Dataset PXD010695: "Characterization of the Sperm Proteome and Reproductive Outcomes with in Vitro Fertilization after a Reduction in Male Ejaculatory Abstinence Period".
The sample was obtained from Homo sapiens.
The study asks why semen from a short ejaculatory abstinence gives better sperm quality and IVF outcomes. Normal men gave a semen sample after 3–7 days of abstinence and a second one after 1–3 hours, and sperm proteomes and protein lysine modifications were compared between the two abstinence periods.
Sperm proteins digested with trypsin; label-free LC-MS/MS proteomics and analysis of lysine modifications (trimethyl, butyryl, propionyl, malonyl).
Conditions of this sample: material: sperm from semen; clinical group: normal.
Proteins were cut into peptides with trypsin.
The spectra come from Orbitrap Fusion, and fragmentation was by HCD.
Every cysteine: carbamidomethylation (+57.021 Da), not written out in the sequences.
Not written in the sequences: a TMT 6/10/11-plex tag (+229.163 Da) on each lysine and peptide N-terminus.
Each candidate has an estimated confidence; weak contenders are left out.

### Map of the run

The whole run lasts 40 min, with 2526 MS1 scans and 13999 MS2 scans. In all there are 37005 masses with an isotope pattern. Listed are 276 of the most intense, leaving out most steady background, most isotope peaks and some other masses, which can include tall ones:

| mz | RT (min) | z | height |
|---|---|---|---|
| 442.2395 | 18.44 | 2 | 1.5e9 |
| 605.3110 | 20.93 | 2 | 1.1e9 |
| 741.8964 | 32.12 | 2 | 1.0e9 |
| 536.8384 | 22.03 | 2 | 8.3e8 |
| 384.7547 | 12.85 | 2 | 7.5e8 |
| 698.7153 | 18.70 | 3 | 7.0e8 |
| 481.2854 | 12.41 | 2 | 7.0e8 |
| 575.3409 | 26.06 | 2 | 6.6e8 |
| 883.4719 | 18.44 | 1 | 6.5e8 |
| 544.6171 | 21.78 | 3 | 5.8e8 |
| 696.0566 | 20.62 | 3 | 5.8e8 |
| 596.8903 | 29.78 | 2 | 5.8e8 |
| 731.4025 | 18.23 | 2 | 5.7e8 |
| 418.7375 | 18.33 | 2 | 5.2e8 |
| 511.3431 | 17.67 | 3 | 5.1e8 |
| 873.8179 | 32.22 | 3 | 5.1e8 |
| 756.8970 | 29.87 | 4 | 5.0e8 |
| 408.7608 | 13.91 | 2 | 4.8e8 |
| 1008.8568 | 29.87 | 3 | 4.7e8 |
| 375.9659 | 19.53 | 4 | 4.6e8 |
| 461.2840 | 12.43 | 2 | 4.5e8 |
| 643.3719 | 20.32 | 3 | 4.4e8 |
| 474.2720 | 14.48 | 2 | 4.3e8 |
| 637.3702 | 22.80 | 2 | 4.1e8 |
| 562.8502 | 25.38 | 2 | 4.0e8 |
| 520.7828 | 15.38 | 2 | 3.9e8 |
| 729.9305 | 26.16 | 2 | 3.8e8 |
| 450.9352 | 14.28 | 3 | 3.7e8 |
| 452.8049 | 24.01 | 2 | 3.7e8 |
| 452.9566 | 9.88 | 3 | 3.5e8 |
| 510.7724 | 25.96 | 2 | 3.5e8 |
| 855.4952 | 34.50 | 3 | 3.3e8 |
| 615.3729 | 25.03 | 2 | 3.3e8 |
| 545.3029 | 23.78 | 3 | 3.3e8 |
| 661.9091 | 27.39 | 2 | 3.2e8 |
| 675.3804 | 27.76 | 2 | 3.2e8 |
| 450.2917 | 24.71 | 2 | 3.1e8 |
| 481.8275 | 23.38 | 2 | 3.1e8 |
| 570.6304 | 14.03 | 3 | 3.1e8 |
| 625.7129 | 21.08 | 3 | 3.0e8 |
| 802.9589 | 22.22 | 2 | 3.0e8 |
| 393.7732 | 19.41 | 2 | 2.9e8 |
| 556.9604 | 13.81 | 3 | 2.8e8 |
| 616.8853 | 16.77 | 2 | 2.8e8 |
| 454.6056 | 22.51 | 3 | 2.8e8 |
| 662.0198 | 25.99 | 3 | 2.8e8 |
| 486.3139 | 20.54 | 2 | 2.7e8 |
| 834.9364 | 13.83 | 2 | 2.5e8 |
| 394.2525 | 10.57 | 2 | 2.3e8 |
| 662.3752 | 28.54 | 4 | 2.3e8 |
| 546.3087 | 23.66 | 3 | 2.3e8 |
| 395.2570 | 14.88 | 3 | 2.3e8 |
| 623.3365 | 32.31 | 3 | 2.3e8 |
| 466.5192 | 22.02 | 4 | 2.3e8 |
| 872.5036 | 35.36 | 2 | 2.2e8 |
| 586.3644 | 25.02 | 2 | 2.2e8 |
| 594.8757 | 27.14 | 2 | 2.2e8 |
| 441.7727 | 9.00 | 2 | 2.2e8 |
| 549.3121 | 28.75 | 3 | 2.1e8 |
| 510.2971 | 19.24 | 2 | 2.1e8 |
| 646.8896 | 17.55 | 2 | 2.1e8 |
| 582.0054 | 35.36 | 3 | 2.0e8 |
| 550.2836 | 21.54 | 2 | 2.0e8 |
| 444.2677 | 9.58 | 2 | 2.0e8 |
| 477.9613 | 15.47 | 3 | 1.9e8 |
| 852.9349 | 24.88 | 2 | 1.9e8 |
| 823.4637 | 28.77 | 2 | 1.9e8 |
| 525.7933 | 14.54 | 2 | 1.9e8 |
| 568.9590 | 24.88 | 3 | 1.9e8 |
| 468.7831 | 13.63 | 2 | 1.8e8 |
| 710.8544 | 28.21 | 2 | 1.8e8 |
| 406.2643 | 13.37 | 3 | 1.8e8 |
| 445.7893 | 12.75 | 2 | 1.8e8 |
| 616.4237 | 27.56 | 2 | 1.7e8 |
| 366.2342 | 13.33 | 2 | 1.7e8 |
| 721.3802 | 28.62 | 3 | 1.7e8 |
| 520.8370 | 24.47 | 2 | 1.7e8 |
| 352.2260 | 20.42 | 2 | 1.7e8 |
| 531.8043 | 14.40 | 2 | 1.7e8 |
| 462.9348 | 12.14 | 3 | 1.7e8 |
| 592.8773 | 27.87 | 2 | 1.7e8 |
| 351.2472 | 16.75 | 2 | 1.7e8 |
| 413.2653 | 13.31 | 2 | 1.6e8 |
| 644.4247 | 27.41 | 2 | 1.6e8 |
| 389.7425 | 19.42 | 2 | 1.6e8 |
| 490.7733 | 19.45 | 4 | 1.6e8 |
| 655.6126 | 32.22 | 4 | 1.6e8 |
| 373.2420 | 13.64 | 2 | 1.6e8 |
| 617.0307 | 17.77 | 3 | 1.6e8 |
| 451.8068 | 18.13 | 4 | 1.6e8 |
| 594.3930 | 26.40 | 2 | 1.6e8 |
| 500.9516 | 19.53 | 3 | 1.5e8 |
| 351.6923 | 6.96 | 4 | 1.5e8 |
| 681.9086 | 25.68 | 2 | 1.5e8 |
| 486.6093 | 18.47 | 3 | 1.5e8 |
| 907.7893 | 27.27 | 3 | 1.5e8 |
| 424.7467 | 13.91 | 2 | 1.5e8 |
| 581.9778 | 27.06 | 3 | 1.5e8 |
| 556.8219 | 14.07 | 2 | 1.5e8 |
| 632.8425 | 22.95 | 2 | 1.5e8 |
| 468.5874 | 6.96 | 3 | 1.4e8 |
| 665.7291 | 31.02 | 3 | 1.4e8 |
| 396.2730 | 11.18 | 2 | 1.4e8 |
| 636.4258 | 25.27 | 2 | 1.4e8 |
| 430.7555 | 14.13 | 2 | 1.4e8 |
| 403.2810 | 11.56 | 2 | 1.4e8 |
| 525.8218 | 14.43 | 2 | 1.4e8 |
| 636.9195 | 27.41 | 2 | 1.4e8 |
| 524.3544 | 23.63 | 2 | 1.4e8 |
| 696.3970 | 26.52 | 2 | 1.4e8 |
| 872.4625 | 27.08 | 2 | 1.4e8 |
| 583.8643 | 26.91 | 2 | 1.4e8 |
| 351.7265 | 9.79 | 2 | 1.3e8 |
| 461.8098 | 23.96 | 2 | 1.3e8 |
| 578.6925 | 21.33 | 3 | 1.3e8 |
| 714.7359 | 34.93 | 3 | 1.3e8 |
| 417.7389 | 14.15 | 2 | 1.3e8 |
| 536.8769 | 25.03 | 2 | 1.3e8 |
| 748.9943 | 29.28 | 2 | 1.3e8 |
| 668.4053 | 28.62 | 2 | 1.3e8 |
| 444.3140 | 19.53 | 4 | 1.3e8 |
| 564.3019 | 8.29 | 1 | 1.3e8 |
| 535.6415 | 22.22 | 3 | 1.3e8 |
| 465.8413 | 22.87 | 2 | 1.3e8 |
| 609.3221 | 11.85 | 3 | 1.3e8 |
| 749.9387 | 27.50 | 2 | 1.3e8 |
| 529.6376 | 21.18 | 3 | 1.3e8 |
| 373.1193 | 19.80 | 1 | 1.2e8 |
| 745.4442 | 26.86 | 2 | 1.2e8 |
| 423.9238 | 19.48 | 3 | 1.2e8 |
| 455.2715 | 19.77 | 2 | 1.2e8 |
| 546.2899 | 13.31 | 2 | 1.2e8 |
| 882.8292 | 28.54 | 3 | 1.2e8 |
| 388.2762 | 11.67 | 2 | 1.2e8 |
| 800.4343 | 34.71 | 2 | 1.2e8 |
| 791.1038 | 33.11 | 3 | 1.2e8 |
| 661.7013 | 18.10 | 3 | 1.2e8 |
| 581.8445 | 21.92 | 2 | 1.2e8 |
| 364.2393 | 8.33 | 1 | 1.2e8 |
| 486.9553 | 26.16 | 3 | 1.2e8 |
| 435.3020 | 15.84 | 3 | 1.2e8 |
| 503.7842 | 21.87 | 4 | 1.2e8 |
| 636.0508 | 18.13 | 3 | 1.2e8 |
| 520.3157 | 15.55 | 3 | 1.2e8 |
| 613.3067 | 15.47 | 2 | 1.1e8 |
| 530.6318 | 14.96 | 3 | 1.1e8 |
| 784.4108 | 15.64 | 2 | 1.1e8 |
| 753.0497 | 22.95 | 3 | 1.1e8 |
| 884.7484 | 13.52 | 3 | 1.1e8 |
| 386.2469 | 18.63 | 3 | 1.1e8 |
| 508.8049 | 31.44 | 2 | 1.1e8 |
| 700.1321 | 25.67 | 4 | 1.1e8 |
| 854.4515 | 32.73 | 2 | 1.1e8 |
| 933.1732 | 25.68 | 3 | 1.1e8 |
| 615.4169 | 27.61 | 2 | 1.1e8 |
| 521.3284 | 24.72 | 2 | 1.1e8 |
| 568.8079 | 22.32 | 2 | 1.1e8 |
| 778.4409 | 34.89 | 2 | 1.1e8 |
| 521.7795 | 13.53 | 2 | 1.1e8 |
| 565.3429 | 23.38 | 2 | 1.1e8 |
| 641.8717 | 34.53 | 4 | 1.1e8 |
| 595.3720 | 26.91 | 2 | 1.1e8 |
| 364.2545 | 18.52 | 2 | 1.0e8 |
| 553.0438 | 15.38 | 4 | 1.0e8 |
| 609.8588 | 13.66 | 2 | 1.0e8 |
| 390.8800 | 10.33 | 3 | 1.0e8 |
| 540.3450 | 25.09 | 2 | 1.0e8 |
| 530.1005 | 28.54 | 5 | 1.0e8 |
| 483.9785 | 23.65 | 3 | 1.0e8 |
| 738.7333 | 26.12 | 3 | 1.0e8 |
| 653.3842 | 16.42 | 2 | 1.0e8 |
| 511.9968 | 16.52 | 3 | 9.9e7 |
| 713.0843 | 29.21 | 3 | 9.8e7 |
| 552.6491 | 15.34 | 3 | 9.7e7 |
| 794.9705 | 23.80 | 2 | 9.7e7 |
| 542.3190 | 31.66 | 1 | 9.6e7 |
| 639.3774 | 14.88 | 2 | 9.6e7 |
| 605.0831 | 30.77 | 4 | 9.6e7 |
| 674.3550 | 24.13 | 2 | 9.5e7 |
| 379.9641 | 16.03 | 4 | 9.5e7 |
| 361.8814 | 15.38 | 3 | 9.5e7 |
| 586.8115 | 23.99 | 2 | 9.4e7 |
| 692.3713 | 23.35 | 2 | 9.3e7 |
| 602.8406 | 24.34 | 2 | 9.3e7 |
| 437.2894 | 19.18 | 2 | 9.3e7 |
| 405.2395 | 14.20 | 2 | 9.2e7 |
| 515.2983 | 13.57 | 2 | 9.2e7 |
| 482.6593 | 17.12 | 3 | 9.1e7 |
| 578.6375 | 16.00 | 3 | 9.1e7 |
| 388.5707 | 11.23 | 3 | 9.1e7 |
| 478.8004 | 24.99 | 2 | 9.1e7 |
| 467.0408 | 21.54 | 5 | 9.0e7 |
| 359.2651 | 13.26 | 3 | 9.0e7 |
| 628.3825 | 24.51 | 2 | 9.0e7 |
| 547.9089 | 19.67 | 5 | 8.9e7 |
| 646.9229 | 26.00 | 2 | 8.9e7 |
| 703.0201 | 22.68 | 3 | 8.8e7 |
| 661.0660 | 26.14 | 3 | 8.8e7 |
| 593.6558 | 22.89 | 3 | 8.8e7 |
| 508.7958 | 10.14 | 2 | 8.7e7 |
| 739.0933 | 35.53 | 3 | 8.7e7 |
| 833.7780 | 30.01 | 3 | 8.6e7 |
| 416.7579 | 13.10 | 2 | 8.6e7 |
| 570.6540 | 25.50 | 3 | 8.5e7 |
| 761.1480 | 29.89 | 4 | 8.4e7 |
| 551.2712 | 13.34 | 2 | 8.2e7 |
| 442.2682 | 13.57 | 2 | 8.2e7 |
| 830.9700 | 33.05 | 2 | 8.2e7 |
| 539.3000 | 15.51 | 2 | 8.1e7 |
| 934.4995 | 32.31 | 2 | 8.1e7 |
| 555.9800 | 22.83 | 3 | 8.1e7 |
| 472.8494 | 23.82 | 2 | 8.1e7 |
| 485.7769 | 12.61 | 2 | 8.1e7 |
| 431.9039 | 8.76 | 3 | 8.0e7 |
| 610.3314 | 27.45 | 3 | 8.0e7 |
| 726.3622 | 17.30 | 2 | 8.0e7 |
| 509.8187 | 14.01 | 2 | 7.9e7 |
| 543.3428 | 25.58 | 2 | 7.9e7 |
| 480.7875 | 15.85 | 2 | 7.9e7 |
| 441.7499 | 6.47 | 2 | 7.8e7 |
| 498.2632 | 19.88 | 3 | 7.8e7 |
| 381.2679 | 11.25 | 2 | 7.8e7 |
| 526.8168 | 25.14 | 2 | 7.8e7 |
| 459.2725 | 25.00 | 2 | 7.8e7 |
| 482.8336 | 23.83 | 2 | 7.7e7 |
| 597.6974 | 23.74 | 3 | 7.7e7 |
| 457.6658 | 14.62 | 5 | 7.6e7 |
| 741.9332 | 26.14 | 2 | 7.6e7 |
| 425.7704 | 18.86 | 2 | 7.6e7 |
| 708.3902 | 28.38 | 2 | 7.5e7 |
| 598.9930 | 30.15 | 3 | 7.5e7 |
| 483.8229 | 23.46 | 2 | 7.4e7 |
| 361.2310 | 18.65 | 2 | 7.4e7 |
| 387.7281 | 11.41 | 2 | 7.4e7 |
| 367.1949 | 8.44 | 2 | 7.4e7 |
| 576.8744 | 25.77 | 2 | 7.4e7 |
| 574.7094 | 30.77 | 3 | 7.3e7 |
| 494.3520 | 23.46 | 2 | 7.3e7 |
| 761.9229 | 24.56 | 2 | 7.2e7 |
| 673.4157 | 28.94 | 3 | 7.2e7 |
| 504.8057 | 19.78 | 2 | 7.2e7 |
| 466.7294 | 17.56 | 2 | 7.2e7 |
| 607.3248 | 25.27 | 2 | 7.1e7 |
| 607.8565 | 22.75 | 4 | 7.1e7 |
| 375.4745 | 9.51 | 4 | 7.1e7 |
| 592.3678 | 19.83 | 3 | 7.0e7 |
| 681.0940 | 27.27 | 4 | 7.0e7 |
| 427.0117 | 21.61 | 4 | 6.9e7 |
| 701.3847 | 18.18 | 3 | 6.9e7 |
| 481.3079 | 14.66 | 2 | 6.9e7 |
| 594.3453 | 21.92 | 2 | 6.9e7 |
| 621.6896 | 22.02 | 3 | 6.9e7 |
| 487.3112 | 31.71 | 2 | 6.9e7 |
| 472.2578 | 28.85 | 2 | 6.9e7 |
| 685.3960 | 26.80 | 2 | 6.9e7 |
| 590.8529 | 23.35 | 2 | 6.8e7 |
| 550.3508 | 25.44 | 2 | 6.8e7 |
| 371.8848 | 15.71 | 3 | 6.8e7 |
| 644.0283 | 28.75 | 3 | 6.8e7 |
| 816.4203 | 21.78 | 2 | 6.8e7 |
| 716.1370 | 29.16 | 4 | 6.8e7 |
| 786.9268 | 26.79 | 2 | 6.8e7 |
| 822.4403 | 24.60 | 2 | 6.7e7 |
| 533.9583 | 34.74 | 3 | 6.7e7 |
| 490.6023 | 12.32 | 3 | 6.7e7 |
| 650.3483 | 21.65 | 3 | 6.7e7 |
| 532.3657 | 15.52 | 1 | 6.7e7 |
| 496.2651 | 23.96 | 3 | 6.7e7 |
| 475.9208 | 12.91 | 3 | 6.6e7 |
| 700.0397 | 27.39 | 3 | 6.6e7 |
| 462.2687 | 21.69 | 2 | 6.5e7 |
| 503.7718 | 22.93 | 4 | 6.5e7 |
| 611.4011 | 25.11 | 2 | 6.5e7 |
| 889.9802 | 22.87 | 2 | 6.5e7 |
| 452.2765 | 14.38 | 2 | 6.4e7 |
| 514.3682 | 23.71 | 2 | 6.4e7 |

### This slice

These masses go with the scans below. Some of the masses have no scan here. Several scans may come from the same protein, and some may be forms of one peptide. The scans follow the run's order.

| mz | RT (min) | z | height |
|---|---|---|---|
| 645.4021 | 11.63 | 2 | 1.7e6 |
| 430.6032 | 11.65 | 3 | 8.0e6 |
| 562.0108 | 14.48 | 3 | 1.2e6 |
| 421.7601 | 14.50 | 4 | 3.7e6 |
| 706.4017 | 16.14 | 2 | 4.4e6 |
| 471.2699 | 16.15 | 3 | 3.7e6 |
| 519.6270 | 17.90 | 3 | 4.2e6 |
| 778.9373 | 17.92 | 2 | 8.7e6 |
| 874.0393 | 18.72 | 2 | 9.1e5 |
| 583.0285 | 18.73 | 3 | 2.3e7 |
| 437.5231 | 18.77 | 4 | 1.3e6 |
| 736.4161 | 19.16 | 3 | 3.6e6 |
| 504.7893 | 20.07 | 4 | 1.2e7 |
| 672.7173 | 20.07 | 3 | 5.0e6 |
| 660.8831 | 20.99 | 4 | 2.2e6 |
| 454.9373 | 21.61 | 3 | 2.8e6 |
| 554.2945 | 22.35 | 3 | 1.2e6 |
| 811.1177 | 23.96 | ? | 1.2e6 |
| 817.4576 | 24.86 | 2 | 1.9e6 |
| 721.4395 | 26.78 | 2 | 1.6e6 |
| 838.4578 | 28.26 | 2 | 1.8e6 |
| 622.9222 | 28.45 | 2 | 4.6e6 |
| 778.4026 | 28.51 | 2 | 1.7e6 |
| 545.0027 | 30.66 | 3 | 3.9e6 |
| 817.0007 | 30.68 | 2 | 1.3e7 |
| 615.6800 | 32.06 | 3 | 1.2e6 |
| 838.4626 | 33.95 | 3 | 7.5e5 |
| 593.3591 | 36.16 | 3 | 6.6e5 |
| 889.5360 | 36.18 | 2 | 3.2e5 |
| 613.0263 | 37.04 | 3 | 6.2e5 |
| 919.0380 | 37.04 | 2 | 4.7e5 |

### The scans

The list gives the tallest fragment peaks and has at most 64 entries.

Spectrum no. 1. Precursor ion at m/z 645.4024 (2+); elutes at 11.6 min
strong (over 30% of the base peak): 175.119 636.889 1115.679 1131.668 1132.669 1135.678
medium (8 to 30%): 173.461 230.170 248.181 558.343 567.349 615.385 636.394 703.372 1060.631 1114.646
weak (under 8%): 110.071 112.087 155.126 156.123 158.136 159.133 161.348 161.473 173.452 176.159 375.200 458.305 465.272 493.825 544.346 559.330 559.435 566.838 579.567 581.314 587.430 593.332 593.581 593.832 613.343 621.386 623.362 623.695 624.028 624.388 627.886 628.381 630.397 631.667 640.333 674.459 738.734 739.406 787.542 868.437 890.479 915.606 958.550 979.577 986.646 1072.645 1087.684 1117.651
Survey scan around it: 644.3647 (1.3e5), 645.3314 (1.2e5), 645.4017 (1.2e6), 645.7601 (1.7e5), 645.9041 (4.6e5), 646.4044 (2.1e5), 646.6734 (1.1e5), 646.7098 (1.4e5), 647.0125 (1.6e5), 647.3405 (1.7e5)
ID: KSLQAER [secure]
Explained peaks: 112.087: immonium R-NH3; 175.119: y(1); 230.170: cleaved tag; 375.200: y(3); 458.305: b(4)(2+); 493.825: b(5)(2+); 558.343: b(6)(2+); 559.435: a(1); 587.430: b(1); 636.394: parent-H2O(2+); 636.889: parent-NH3(2+); 674.459: b(2); 703.372: y(6); 787.542: b(3); 915.606: b(4); 986.646: b(5); 1087.684: a(6); 1115.679: b(6)

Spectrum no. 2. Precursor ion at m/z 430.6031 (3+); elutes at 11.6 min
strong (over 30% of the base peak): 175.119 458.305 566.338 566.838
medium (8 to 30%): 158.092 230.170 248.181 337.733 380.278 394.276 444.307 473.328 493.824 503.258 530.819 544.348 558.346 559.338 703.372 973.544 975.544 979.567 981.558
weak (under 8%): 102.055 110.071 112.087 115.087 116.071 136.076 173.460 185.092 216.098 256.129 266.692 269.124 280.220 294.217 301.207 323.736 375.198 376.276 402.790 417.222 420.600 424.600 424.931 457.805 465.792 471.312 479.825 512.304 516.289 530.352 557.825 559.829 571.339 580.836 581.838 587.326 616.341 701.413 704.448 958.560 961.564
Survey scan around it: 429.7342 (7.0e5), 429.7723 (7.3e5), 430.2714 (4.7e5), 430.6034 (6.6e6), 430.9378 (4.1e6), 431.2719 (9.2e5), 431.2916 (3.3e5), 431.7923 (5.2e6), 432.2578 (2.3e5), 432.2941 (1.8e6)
Same neutral mass as scan 1, at another charge and at about the same time. The peaks in common include scan 1's b(4)(2+), b(5)(2+), b(6)(2+), y(1), y(3) and y(6).
ID: KSLQAER [secure]
Explained peaks: 102.055: immonium E; 112.087: immonium R-NH3; 158.092: y(1)-NH3; 175.119: y(1); 230.170: cleaved tag; 294.217: b(1)(2+); 337.733: b(2)(2+); 375.198: y(3); 394.276: b(3)(2+); 424.600: parent-H2O(3+); 424.931: parent-NH3(3+); 458.305: b(4)(2+); 493.824: b(5)(2+); 503.258: y(4); 558.346: b(6)(2+); 616.341: y(5); 703.372: y(6)

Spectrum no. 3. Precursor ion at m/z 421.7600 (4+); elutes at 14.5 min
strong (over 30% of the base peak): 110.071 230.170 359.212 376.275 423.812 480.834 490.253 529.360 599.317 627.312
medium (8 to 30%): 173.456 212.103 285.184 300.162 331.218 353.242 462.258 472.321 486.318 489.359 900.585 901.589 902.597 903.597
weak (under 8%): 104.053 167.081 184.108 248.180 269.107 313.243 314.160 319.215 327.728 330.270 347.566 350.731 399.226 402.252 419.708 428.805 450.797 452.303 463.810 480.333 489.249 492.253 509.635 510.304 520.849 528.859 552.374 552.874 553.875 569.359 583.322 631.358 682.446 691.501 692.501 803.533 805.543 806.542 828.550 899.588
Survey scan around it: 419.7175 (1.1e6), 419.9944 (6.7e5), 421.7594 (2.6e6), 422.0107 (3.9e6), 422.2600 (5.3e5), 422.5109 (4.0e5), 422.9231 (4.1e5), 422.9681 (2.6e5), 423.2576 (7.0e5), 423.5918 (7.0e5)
ID: EMHPNKLK [secure]
Explained peaks: 104.053: immonium M; 110.071: immonium H; 184.108: internal PN-CO; 212.103: internal PN; 230.170: cleaved tag; 269.107: internal MH; 314.160: b(3)(2+); 331.218: a(1); 353.242: y(5)(3+); 359.212: b(1); 376.275: y(1); 399.226: b(6)(3+); 419.708: b(5)(2+); 423.812: y(3)(2+); 462.258: a(2); 472.321: y(4)-NH3(2+); 480.834: y(4)(2+); 489.359: y(2); 490.253: b(2); 520.849: y(5)-NH3(2+); 529.360: y(5)(2+); 569.359: internal PNK; 599.317: a(3); 627.312: b(3); 682.446: internal PNKL

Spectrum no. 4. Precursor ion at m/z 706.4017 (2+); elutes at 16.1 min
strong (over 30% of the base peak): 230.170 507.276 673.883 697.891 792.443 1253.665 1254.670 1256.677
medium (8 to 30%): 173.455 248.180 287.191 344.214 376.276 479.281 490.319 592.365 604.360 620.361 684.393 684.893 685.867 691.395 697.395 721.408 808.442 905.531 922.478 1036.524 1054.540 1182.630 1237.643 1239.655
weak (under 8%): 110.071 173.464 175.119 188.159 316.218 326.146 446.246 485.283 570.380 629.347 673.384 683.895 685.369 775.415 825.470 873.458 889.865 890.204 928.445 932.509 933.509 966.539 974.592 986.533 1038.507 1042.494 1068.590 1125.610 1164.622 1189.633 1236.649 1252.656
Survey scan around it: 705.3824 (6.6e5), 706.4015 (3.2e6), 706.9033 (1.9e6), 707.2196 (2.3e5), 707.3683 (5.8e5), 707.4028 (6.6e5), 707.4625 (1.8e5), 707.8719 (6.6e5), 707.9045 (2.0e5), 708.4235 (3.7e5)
ID: GGYITSNNK [secure]
Explained peaks: 230.170: cleaved tag; 287.191: b(1); 316.218: a(2); 344.214: b(2); 376.276: y(1); 479.281: a(3); 490.319: y(2); 507.276: b(3); 592.365: a(4); 604.360: y(3); 620.361: b(4); 673.384: y(4)-H2O; 691.395: y(4); 697.395: parent-H2O(2+); 697.891: parent-NH3(2+); 721.408: b(5); 775.415: y(5)-NH3; 792.443: y(5); 808.442: b(6); 905.531: y(6); 922.478: b(7); 1036.524: b(8); 1068.590: y(7); 1125.610: y(8)

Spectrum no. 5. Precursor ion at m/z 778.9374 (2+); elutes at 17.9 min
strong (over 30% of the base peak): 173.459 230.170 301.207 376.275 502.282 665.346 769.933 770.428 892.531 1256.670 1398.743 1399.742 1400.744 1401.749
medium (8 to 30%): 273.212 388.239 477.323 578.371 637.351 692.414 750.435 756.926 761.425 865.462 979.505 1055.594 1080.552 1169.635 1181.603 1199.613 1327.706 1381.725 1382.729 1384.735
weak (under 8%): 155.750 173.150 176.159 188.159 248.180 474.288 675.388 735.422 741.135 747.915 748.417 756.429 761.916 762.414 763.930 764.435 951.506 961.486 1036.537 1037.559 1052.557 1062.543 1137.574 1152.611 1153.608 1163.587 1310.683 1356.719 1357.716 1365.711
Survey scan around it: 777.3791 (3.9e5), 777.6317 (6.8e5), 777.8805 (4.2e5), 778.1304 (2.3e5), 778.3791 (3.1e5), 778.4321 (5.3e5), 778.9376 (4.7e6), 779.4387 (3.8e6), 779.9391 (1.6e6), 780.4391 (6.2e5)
ID: ASNYISNTTK [secure]
Explained peaks: 230.170: cleaved tag; 273.212: a(1); 301.207: b(1); 376.275: y(1); 388.239: b(2); 474.288: a(3); 477.323: y(2); 502.282: b(3); 578.371: y(3); 637.351: a(4); 665.346: b(4); 675.388: y(4)-NH3; 692.414: y(4); 762.414: y(5)-NH3; 769.933: parent-H2O(2+); 770.428: parent-NH3(2+); 865.462: b(6); 892.531: y(6); 951.506: a(7); 961.486: b(7)-H2O; 979.505: b(7); 1052.557: a(8); 1055.594: y(7); 1062.543: b(8)-H2O; 1080.552: b(8); 1152.611: y(8)-NH3; 1153.608: a(9); 1163.587: b(9)-H2O; 1169.635: y(8); 1181.603: b(9); 1256.670: y(9)

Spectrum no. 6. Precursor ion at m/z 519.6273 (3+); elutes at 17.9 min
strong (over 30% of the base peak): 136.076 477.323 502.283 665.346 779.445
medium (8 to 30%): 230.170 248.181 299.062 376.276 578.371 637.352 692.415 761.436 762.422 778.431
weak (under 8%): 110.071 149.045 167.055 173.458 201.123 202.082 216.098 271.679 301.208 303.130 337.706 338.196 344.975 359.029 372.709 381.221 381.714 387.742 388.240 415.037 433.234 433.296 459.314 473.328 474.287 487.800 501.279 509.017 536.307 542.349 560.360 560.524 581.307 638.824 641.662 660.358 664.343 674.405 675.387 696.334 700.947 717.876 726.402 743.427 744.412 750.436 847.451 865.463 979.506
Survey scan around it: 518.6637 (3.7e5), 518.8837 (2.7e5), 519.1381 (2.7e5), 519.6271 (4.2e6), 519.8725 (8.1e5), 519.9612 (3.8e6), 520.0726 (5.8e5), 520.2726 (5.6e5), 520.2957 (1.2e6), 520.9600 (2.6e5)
The same neutral mass as scan 5, in a different charge state and at about the same time. Shared peaks include that scan's b(3), b(4), b(6), b(7), y(1), y(2), y(3) and y(4).
ID: ASNYISNTTK [secure]
Explained peaks: 136.076: immonium Y; 201.123: internal IS; 202.082: internal SN; 216.098: internal NT; 230.170: cleaved tag; 301.208: b(1); 303.130: internal SNT; 337.706: y(4)-H2O(2+); 338.196: y(4)-NH3(2+); 376.276: y(1); 381.221: y(5)-H2O(2+); 381.714: y(5)-NH3(2+); 388.240: b(2); 459.314: y(2)-H2O; 474.287: a(3); 477.323: y(2); 502.283: b(3); 560.360: y(3)-H2O; 578.371: y(3); 637.352: a(4); 665.346: b(4); 674.405: y(4)-H2O; 675.387: y(4)-NH3; 692.415: y(4); 750.436: a(5); 761.436: y(5)-H2O; 762.422: y(5)-NH3; 778.431: b(5); 779.445: y(5); 847.451: b(6)-H2O; 865.463: b(6); 979.506: b(7)

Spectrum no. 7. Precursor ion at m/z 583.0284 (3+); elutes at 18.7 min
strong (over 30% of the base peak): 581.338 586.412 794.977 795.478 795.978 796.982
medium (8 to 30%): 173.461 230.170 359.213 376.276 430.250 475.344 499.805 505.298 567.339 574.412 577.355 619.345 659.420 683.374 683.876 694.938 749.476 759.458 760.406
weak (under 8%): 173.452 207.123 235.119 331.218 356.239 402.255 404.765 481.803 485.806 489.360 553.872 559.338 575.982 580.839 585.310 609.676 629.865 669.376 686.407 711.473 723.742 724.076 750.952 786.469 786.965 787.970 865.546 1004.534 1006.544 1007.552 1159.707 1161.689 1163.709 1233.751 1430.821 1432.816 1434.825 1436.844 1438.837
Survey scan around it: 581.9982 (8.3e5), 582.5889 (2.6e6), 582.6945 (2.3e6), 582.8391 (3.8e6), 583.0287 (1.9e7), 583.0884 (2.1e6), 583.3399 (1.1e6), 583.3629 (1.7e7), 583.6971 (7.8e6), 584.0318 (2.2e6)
ID: EAPNKYPLK [secure]
Explained peaks: 230.170: cleaved tag; 331.218: a(1); 359.213: b(1); 376.276: y(1); 402.255: a(2); 430.250: b(2); 489.360: y(2); 499.805: b(5)(2+); 553.872: y(5)(2+); 577.355: parent-NH3(3+); 581.338: b(6)(2+); 586.412: y(3); 629.865: b(7)(2+); 659.420: y(7)(2+); 686.407: b(8)(2+); 694.938: y(8)(2+); 749.476: y(4)

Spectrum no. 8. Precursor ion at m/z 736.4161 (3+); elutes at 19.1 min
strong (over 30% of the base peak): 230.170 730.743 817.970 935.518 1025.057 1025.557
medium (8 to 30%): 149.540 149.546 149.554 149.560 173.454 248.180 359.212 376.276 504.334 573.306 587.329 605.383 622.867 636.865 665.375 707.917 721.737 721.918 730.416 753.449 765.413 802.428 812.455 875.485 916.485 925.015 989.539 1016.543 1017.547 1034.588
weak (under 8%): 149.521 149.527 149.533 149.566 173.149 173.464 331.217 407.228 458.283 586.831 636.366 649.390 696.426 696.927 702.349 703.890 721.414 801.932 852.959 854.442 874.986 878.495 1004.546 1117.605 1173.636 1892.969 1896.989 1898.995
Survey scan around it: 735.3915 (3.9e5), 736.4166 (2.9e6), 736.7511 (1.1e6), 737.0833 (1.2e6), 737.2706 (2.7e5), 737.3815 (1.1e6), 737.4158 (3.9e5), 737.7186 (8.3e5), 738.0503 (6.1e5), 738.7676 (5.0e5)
ID: EVDENKVGICTQK [secure]
Explained peaks: 230.170: cleaved tag; 331.217: a(1); 359.212: b(1); 376.276: y(1); 458.283: b(2); 504.334: y(2); 573.306: b(3); 587.329: b(6)(2+); 605.383: y(3); 636.865: b(7)(2+); 665.375: b(8)(2+); 696.426: y(8)(2+); 696.927: y(8)(2+) isotope; 702.349: b(4); 721.918: b(9)(2+); 730.416: parent-H2O(3+); 730.743: parent-NH3(3+); 753.449: y(9)(2+); 765.413: y(4); 801.932: b(10)(2+); 802.428: b(10)(2+) isotope; 817.970: y(10)(2+); 875.485: y(11)(2+); 878.495: y(5); 916.485: b(12)(2+); 925.015: y(12)(2+); 935.518: y(6); 1034.588: y(7)

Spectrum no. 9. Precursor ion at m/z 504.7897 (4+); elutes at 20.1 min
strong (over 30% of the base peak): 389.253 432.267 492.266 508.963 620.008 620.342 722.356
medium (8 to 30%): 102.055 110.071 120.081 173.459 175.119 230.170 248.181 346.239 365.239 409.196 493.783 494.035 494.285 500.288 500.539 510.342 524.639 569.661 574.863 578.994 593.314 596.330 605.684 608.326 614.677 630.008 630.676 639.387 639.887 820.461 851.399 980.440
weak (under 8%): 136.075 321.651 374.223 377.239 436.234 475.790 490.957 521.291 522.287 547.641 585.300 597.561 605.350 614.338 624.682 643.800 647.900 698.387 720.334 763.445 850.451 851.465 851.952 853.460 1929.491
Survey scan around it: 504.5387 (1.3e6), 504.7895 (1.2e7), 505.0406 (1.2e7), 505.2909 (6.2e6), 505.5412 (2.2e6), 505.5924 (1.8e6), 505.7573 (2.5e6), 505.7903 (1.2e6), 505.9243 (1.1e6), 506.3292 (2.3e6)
ID: FDTEEEFKKR [secure]
Explained peaks: 102.055: immonium E; 120.081: immonium F; 175.119: y(1); 230.170: cleaved tag; 346.239: y(4)(3+); 377.239: b(1); 389.253: y(5)(3+); 432.267: y(6)(3+); 492.266: b(2); 500.288: parent-H2O(4+); 500.539: parent-H2O(4+) isotope; 508.963: y(8)(3+); 510.342: y(4)-NH3(2+); 574.863: y(5)-NH3(2+); 593.314: b(3); 614.677: b(9)(3+); 639.387: y(6)-NH3(2+); 639.887: y(6)-NH3(2+) isotope; 647.900: y(6)(2+); 722.356: b(4); 820.461: y(9)(2+); 851.399: b(5); 980.440: b(6)

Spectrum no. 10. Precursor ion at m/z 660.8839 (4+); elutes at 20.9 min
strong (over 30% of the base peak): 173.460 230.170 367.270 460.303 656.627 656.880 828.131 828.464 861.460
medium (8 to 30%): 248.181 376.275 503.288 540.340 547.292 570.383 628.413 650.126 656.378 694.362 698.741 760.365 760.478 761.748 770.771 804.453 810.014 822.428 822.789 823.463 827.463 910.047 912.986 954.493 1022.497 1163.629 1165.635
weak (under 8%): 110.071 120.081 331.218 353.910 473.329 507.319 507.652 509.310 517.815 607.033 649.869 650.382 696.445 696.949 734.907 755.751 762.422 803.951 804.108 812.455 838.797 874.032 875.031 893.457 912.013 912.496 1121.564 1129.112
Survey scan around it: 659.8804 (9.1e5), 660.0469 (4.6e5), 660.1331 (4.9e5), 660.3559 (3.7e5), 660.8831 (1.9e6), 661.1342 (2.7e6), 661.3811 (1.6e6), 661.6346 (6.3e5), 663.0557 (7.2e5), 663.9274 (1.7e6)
ID: TSEFQAEVQKDADKK [secure]
Explained peaks: 120.081: immonium F; 230.170: cleaved tag; 331.218: b(1); 367.270: y(2)(2+); 376.275: y(1); 460.303: y(4)(2+); 507.319: y(7)(3+); 507.652: y(7)(3+) isotope; 517.815: y(5)(2+); 540.340: y(8)(3+); 547.292: b(3); 607.033: y(10)(3+); 656.378: parent-H2O(4+); 656.627: parent-NH3(4+); 656.880: parent-NH3(4+) isotope; 694.362: b(4); 696.445: y(6)(2+); 696.949: y(6)(2+) isotope; 698.741: y(12)(3+); 755.751: b(14)(3+); 760.478: y(7)(2+); 770.771: y(14)(3+); 803.951: b(10)(2+); 810.014: y(8)(2+); 822.428: b(5); 861.460: b(11)(2+); 893.457: b(6); 910.047: y(10)(2+); 954.493: b(13)(2+); 1022.497: b(7); 1121.564: b(8)

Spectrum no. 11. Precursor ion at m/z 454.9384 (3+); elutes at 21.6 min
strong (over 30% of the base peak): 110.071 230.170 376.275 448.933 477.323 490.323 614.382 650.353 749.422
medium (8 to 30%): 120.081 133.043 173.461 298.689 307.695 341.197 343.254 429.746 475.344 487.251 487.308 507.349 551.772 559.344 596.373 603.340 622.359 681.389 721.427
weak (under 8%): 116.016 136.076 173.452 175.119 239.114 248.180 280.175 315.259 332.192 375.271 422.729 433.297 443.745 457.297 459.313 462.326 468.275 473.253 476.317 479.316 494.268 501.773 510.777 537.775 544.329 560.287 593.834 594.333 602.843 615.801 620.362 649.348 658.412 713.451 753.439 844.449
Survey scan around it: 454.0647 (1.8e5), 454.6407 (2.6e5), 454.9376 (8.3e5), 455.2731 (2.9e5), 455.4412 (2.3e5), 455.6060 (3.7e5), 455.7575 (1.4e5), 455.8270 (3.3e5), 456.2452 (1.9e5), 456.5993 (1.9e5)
ID: LFCVHTK [secure]
Explained peaks: 110.071: immonium H; 120.081: immonium F; 133.043: immonium C(cam); 230.170: cleaved tag; 239.114: internal HT; 298.689: y(3)-H2O(2+); 307.695: y(3)(2+); 315.259: a(1); 343.254: b(1); 376.275: y(1); 443.745: b(5)(2+); 448.933: parent-H2O(3+); 459.313: y(2)-H2O; 462.326: a(2); 477.323: y(2); 490.323: b(2); 494.268: b(6)(2+); 501.773: y(6)-H2O(2+); 510.777: y(6)(2+); 596.373: y(3)-H2O; 614.382: y(3); 622.359: a(3); 650.353: b(3); 713.451: y(4); 721.427: a(4); 749.422: b(4)

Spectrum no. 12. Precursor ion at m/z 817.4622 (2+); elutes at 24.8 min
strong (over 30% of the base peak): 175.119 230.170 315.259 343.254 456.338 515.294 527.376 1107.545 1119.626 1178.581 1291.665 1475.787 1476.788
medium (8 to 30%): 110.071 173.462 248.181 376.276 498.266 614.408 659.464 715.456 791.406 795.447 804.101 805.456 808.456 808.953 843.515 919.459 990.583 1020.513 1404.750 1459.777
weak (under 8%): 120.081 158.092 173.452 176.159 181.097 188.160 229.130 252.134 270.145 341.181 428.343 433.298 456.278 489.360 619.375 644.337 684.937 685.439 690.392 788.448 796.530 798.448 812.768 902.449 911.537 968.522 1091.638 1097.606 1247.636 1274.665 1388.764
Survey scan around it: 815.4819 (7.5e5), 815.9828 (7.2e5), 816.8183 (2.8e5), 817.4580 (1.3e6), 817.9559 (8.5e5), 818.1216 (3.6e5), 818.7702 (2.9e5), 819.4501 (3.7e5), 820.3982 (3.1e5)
ID: ILASTQFEPTAAR [secure]
Explained peaks: 120.081: immonium F; 158.092: y(1)-NH3; 175.119: y(1); 229.130: y(2)-NH3; 230.170: cleaved tag; 252.134: internal PTA-H2O; 270.145: internal PTA; 315.259: a(1); 341.181: internal PTAA; 343.254: b(1); 428.343: a(2); 456.338: b(2); 498.266: y(5)-NH3; 515.294: y(5); 527.376: b(3); 614.408: b(4); 644.337: y(6); 715.456: b(5); 791.406: y(7); 808.456: parent-H2O(2+); 808.953: parent-NH3(2+); 843.515: b(6); 919.459: y(8); 990.583: b(7); 1020.513: y(9); 1091.638: a(8); 1107.545: y(10); 1119.626: b(8); 1178.581: y(11); 1291.665: y(12); 1388.764: b(11)

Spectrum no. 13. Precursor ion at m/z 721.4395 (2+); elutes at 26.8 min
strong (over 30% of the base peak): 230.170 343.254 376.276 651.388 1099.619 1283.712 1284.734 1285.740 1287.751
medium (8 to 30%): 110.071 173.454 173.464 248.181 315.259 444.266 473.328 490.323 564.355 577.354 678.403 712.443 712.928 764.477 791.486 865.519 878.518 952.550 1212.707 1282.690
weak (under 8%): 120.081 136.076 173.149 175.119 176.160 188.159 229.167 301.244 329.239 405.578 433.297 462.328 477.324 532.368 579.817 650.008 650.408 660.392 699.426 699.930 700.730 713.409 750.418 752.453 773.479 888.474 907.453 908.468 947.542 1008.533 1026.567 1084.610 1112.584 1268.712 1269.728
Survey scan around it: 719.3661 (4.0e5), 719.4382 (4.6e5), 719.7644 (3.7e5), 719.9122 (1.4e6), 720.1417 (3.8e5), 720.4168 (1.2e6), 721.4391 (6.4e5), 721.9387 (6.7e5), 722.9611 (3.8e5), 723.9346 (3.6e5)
ID: IFSTISSTK [secure]
Explained peaks: 120.081: immonium F; 230.170: cleaved tag; 315.259: a(1); 343.254: b(1); 376.276: y(1); 462.328: a(2); 477.324: y(2); 490.323: b(2); 564.355: y(3); 577.354: b(3); 650.408: a(4); 651.388: y(4); 660.392: b(4)-H2O; 678.403: b(4); 712.928: parent-NH3(2+); 764.477: y(5); 773.479: b(5)-H2O; 791.486: b(5); 865.519: y(6); 878.518: b(6); 947.542: b(7)-H2O; 952.550: y(7); 1099.619: y(8)

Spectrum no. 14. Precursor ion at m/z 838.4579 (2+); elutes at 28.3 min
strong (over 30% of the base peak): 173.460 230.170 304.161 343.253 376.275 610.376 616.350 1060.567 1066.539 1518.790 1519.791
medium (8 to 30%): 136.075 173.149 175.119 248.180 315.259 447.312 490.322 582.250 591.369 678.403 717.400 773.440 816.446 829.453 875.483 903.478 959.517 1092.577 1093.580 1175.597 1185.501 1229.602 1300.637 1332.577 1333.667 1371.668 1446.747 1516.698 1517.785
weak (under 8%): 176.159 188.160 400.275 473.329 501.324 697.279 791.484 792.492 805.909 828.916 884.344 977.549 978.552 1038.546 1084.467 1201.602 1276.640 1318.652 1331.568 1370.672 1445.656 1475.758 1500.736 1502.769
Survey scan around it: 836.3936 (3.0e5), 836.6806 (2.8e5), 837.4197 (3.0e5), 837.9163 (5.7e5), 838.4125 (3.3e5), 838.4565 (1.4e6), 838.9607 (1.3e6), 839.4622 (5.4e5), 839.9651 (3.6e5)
ID: LGTDTWYYAK [secure]
Explained peaks: 136.075: immonium Y; 230.170: cleaved tag; 315.259: a(1); 343.253: b(1); 376.275: y(1); 400.275: b(2); 447.312: y(2); 473.329: a(3); 501.324: b(3); 610.376: y(3); 616.350: b(4); 717.400: b(5); 773.440: y(4); 829.453: parent-H2O(2+); 875.483: a(6); 903.478: b(6); 959.517: y(5); 1038.546: a(7); 1060.567: y(6); 1066.539: b(7); 1175.597: y(7); 1201.602: a(8); 1229.602: b(8); 1276.640: y(8); 1300.637: b(9); 1333.667: y(9)

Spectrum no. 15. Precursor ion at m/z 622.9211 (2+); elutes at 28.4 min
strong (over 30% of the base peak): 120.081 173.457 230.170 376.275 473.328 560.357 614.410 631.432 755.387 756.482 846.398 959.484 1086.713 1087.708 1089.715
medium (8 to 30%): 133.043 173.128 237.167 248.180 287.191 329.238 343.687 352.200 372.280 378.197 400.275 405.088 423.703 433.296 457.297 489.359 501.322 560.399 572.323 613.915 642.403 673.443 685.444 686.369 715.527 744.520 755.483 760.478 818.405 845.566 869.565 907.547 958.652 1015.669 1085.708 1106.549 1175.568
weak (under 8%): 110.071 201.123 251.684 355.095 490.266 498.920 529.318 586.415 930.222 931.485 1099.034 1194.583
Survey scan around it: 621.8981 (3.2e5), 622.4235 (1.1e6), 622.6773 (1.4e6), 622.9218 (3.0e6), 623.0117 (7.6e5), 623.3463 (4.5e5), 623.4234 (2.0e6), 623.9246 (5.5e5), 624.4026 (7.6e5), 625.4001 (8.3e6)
ID: GLTLAALK [secure]
Explained peaks: 230.170: cleaved tag; 287.191: b(1); 372.280: a(2); 376.275: y(1); 400.275: b(2); 473.328: a(3); 489.359: y(2); 501.322: b(3); 560.399: y(3); 586.415: a(4); 613.915: parent-H2O(2+); 614.410: b(4); 631.432: y(4); 685.444: b(5); 744.520: y(5); 756.482: b(6); 845.566: y(6); 869.565: b(7); 958.652: y(7)
Another precursor seems to contribute: EAVLLLK, 2+, precursor 622.42. Ions: 529.318: b(3); 642.403: b(4); 715.527: y(4); 755.483: b(5)

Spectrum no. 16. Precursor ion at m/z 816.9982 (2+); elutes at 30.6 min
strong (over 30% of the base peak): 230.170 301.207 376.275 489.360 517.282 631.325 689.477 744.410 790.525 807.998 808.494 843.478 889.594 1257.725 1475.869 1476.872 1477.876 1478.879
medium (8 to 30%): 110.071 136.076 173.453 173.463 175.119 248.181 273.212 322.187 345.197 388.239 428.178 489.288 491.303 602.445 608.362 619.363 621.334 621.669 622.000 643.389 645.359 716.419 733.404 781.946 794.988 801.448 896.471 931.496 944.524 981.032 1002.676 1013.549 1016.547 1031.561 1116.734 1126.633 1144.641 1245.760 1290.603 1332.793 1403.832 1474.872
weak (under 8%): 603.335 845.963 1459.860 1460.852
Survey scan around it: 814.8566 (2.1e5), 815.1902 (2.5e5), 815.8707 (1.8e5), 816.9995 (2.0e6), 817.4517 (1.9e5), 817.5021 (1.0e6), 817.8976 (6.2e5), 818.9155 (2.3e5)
ID: ASENIVTSILK [secure]
Explained peaks: 230.170: cleaved tag; 273.212: a(1); 301.207: b(1); 376.275: y(1); 388.239: b(2); 489.288: a(3); 489.360: y(2); 517.282: b(3); 602.445: y(3); 603.335: a(4); 631.325: b(4); 689.477: y(4); 716.419: a(5); 744.410: b(5); 790.525: y(5); 807.998: parent-H2O(2+); 808.494: parent-NH3(2+); 843.478: b(6); 889.594: y(6); 944.524: b(7); 1002.676: y(7); 1013.549: b(8)-H2O; 1031.561: b(8); 1126.633: b(9)-H2O; 1144.641: b(9); 1245.760: y(9); 1257.725: b(10); 1332.793: y(10)

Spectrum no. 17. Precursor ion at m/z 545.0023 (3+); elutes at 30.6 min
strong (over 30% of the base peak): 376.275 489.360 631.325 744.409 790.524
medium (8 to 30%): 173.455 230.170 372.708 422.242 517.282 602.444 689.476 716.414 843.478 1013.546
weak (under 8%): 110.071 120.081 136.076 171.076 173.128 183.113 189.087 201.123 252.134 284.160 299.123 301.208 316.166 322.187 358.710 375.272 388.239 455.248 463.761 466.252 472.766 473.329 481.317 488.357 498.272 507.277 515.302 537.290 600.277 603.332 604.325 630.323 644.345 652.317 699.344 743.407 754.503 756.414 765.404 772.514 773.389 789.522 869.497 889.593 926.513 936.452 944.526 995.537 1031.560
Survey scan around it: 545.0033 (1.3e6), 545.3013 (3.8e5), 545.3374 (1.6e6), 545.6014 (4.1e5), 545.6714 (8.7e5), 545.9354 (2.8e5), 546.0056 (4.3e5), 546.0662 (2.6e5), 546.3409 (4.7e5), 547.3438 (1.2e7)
The same neutral mass as scan 16, in a different charge state and at about the same time. Recurring here: that scan's b(7), b(8), y(1), y(2), y(3), y(4), y(5) and y(6).
ID: ASENIVTSILK [secure]
Explained peaks: 171.076: internal TS-H2O; 173.128: internal VT-CO; 183.113: internal VT-H2O; 189.087: internal TS; 201.123: internal VT; 230.170: cleaved tag; 301.208: b(1); 376.275: y(1); 388.239: b(2); 489.360: y(2); 517.282: b(3); 602.444: y(3); 603.332: a(4); 631.325: b(4); 689.476: y(4); 716.414: a(5); 744.409: b(5); 772.514: y(5)-H2O; 790.524: y(5); 843.478: b(6); 889.593: y(6); 926.513: b(7)-H2O; 944.526: b(7); 1013.546: b(8)-H2O; 1031.560: b(8)

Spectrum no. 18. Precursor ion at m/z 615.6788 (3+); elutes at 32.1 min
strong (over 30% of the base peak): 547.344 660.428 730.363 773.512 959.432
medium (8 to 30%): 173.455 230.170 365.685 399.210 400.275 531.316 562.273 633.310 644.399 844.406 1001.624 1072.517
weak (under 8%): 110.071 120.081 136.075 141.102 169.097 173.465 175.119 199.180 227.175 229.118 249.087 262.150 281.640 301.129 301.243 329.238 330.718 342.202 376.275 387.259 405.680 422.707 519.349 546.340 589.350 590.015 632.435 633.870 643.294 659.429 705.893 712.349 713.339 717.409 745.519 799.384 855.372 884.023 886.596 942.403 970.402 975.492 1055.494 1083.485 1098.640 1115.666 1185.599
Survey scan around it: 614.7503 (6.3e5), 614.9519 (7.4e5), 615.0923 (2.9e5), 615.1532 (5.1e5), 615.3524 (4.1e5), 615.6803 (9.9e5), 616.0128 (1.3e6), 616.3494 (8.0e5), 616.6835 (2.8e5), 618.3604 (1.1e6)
ID: VAFLLLDNPAYHSR [secure]
Explained peaks: 110.071: immonium H; 120.081: immonium F; 136.075: immonium Y; 141.102: internal PA-CO; 169.097: internal PA; 175.119: y(1); 199.180: internal LL-CO; 227.175: internal LL; 229.118: internal LD; 230.170: cleaved tag; 262.150: y(2); 281.640: y(4)(2+); 301.129: internal YH; 301.243: a(1); 329.238: b(1); 342.202: internal LLD; 365.685: y(6)(2+); 399.210: y(3); 400.275: b(2); 422.707: y(7)(2+); 519.349: a(3); 547.344: b(3); 562.273: y(4); 632.435: a(4); 633.310: y(5); 660.428: b(4); 712.349: y(6)-H2O; 713.339: y(6)-NH3; 730.363: y(6); 745.519: a(5); 773.512: b(5); 844.406: y(7); 886.596: b(6); 942.403: y(8)-NH3; 959.432: y(8); 1001.624: b(7); 1055.494: y(9)-NH3; 1072.517: y(9); 1098.640: b(8)-NH3; 1115.666: b(8); 1185.599: y(10)

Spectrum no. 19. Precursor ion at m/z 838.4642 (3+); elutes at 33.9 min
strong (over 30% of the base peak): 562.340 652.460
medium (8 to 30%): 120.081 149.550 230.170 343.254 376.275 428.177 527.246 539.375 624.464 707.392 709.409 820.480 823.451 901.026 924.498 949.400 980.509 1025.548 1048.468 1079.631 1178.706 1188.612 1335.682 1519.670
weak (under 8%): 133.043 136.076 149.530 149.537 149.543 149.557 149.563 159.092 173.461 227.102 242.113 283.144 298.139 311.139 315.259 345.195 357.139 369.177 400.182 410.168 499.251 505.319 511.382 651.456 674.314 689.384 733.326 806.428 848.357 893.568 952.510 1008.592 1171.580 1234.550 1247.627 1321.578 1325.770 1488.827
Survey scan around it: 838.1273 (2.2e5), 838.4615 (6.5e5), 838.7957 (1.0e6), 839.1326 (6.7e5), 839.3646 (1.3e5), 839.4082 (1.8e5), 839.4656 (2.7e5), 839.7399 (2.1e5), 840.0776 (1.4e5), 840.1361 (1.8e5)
ID: LPVIPGSN(deam)AVFYTTNFGEK [secure]
Explained peaks: 120.081: immonium F; 136.076: immonium Y; 230.170: cleaved tag; 242.113: internal PGS; 283.144: internal FY-CO; 311.139: internal FY; 315.259: a(1); 343.254: b(1); 357.139: internal PGSN(deam); 376.275: y(1); 428.177: internal PGSN(deam)A; 505.319: y(2); 511.382: a(3); 527.246: internal PGSN(deam)AV; 539.375: b(3); 562.340: y(3); 624.464: a(4); 652.460: b(4); 709.409: y(4); 806.428: y(5)-NH3; 823.451: y(5); 893.568: b(7); 924.498: y(6); 1008.592: b(8); 1025.548: y(7); 1079.631: b(9); 1171.580: y(8)-NH3; 1178.706: b(10); 1188.612: y(8); 1325.770: b(11); 1335.682: y(9); 1488.827: b(12)

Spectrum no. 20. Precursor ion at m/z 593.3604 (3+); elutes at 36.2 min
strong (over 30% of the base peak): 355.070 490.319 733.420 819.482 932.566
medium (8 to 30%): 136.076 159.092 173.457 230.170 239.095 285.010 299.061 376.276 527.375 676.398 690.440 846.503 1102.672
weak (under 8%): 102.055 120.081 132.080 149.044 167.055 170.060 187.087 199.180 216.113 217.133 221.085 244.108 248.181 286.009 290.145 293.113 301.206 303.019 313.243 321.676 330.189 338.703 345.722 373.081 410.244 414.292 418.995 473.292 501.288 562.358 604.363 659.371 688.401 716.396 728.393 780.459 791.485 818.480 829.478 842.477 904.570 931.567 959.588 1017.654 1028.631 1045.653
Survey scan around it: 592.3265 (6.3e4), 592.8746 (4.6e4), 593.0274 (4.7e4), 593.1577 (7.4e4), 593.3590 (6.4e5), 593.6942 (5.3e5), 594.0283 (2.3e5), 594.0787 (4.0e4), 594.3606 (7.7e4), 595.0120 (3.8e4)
ID: ALIYEIIGWNK [secure]
Explained peaks: 102.055: immonium E; 136.076: immonium Y; 159.092: immonium W; 216.113: internal GW-CO; 230.170: cleaved tag; 244.108: internal GW; 293.113: internal YE; 301.206: b(1); 330.189: y(3)-NH3(2+); 338.703: y(3)(2+); 376.276: y(1); 414.292: b(2); 473.292: y(2)-NH3; 490.319: y(2); 527.375: b(3); 659.371: y(3)-NH3; 676.398: y(3); 690.440: b(4); 716.396: y(4)-NH3; 733.420: y(4); 791.485: a(5); 819.482: b(5); 829.478: y(5)-NH3; 846.503: y(5); 904.570: a(6); 932.566: b(6); 959.588: y(6); 1017.654: a(7); 1045.653: b(7); 1102.672: b(8)

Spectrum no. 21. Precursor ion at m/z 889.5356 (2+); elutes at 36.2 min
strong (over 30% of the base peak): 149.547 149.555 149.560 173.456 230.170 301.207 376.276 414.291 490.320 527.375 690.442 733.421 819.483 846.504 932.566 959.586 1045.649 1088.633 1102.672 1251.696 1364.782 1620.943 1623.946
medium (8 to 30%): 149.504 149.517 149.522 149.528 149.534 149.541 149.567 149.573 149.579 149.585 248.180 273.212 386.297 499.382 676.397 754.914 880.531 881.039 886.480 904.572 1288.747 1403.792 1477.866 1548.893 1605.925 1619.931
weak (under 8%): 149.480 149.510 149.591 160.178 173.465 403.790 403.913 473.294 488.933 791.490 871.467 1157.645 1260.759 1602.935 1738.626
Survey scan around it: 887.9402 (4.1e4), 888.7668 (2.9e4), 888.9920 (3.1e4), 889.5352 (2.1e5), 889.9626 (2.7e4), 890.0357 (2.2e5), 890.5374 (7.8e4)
Same neutral mass as scan 20, at another charge and at about the same time. The peaks in common include scan 20's b(7), b(8), y(1), y(2), y(3), y(4), y(5) and y(6).
ID: ALIYEIIGWNK [secure]
Explained peaks: 230.170: cleaved tag; 273.212: a(1); 301.207: b(1); 376.276: y(1); 386.297: a(2); 414.291: b(2); 473.294: y(2)-NH3; 490.320: y(2); 499.382: a(3); 527.375: b(3); 676.397: y(3); 690.442: b(4); 733.421: y(4); 791.490: a(5); 819.483: b(5); 846.504: y(5); 880.531: parent-H2O(2+); 881.039: parent-H2O(2+) isotope; 904.572: a(6); 932.566: b(6); 959.586: y(6); 1045.649: b(7); 1088.633: y(7); 1102.672: b(8); 1251.696: y(8); 1260.759: a(9); 1288.747: b(9); 1364.782: y(9); 1477.866: y(10)

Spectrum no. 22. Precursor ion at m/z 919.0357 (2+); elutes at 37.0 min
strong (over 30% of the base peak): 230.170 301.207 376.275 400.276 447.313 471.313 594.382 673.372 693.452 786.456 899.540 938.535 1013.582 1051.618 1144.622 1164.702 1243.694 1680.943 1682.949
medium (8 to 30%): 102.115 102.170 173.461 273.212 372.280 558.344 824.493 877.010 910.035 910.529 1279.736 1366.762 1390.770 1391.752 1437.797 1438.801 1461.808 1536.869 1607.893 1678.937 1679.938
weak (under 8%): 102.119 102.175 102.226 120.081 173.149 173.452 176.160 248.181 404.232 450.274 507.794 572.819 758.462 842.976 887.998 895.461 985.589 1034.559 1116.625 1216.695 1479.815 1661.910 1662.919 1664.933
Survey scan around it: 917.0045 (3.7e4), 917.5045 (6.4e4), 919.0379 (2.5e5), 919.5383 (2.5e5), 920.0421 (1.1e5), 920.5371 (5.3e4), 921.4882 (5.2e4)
ID: AVASDILNMVFAK [secure]
Explained peaks: 120.081: immonium F; 230.170: cleaved tag; 273.212: a(1); 301.207: b(1); 372.280: a(2); 376.275: y(1); 400.276: b(2); 447.313: y(2); 471.313: b(3); 558.344: b(4); 594.382: y(3); 673.372: b(5); 693.452: y(4); 758.462: a(6); 786.456: b(6); 824.493: y(5); 899.540: b(7); 910.035: parent-H2O(2+); 910.529: parent-NH3(2+); 938.535: y(6); 985.589: a(8); 1013.582: b(8); 1051.618: y(7); 1116.625: a(9); 1144.622: b(9); 1164.702: y(8); 1243.694: b(10); 1279.736: y(9); 1366.762: y(10); 1390.770: b(11); 1437.797: y(11); 1438.801: y(11) isotope; 1461.808: b(12); 1536.869: y(12)

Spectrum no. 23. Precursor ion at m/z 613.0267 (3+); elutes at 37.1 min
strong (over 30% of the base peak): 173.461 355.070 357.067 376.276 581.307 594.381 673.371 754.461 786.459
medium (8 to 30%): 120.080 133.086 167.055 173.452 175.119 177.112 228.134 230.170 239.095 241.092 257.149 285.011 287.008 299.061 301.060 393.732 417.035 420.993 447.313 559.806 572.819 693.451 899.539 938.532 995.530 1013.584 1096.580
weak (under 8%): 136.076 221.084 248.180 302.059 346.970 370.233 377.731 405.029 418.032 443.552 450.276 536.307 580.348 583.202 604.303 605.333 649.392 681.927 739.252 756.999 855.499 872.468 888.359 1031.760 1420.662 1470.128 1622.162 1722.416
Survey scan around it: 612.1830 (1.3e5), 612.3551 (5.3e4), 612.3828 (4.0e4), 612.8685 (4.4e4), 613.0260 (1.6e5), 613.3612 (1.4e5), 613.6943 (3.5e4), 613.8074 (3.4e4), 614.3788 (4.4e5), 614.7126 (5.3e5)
Same neutral mass as scan 22, in a different charge state and at about the same time. Recurring here: scan 22's b(6), b(7), b(8), y(1), y(2), y(3), y(4) and y(6).
ID: AVASDILNMVFAK [secure]
Explained peaks: 120.080: immonium F; 230.170: cleaved tag; 376.276: y(1); 447.313: y(2); 594.381: y(3); 673.371: b(5); 693.451: y(4); 786.459: b(6); 899.539: b(7); 938.532: y(6); 1013.584: b(8)

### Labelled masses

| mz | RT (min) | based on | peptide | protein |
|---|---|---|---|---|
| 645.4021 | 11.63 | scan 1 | KSLQAER | RARS1 |
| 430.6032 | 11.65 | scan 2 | KSLQAER | RARS1 |
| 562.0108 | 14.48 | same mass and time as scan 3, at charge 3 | EMHPNKLK | FSIP2 |
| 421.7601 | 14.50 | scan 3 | EMHPNKLK | FSIP2 |
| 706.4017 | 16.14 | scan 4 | GGYITSNNK | FSIP2 |
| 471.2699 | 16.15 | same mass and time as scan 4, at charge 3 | GGYITSNNK | FSIP2 |
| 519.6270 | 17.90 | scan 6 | ASNYISNTTK | FSIP2 |
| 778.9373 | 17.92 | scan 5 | ASNYISNTTK | FSIP2 |
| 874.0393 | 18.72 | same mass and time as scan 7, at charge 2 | EAPNKYPLK | FSIP2 |
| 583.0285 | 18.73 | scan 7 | EAPNKYPLK | FSIP2 |
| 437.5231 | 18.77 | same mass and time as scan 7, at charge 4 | EAPNKYPLK | FSIP2 |
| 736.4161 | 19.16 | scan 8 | EVDENKVGICTQK | FSIP2 |
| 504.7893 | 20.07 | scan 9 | FDTEEEFKKR | RARS1 |
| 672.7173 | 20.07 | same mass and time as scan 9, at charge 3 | FDTEEEFKKR | RARS1 |
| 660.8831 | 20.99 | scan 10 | TSEFQAEVQKDADKK | FSIP2 |
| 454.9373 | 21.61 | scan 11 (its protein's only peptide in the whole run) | LFCVHTK | EDC4 (rests on one peptide) |
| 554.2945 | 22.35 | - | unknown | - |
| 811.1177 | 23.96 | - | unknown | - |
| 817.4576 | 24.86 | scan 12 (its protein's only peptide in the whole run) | ILASTQFEPTAAR | ERAP1 (rests on one peptide) |
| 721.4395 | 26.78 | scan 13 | IFSTISSTK | FSIP2 |
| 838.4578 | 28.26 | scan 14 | LGTDTWYYAK | IFT70A (or a close relative) |
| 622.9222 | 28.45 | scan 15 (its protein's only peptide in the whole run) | GLTLAALK | H1-7 (rests on one peptide) |
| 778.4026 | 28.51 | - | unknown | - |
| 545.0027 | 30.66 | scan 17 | ASENIVTSILK | FSIP2 |
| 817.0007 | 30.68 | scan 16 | ASENIVTSILK | FSIP2 |
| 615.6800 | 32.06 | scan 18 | VAFLLLDNPAYHSR | IFT70A (or a close relative) |
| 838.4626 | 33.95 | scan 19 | LPVIPGSN(deam)AVFYTTNFGEK | FSIP2 |
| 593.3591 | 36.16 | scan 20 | ALIYEIIGWNK | IFT70A |
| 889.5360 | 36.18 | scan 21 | ALIYEIIGWNK | IFT70A |
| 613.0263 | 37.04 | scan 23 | AVASDILNMVFAK | FSIP2 |
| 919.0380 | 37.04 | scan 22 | AVASDILNMVFAK | FSIP2 |

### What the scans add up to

- Scans 1, 2 and 9: 2 peptides of Arginine--tRNA ligase, cytoplasmic (RARS1, P54136). These scans cover residues 60-66 and 280-289 of its 660 residues.
- Scans 3, 4, 5, 6, 7, 8, 10, 13, 16, 17, 19, 22 and 23: 10 peptides of Fibrous sheath-interacting protein 2 (FSIP2, Q5CZC0). These scans cover residues 57-75, 121-129, 1105-1115, 1181-1190, 1213-1221, 1572-1592, 5201-5215, 5519-5531 and 6024-6032 of its 6907 residues.
- Scans 14, 18, 20 and 21: 3 peptides of Intraflagellar transport protein 70A (IFT70A, Q86WT1). These scans cover residues 101-114, 578-587 and 655-665 of its 665 residues. 2 of the peptides could also come from a close relative.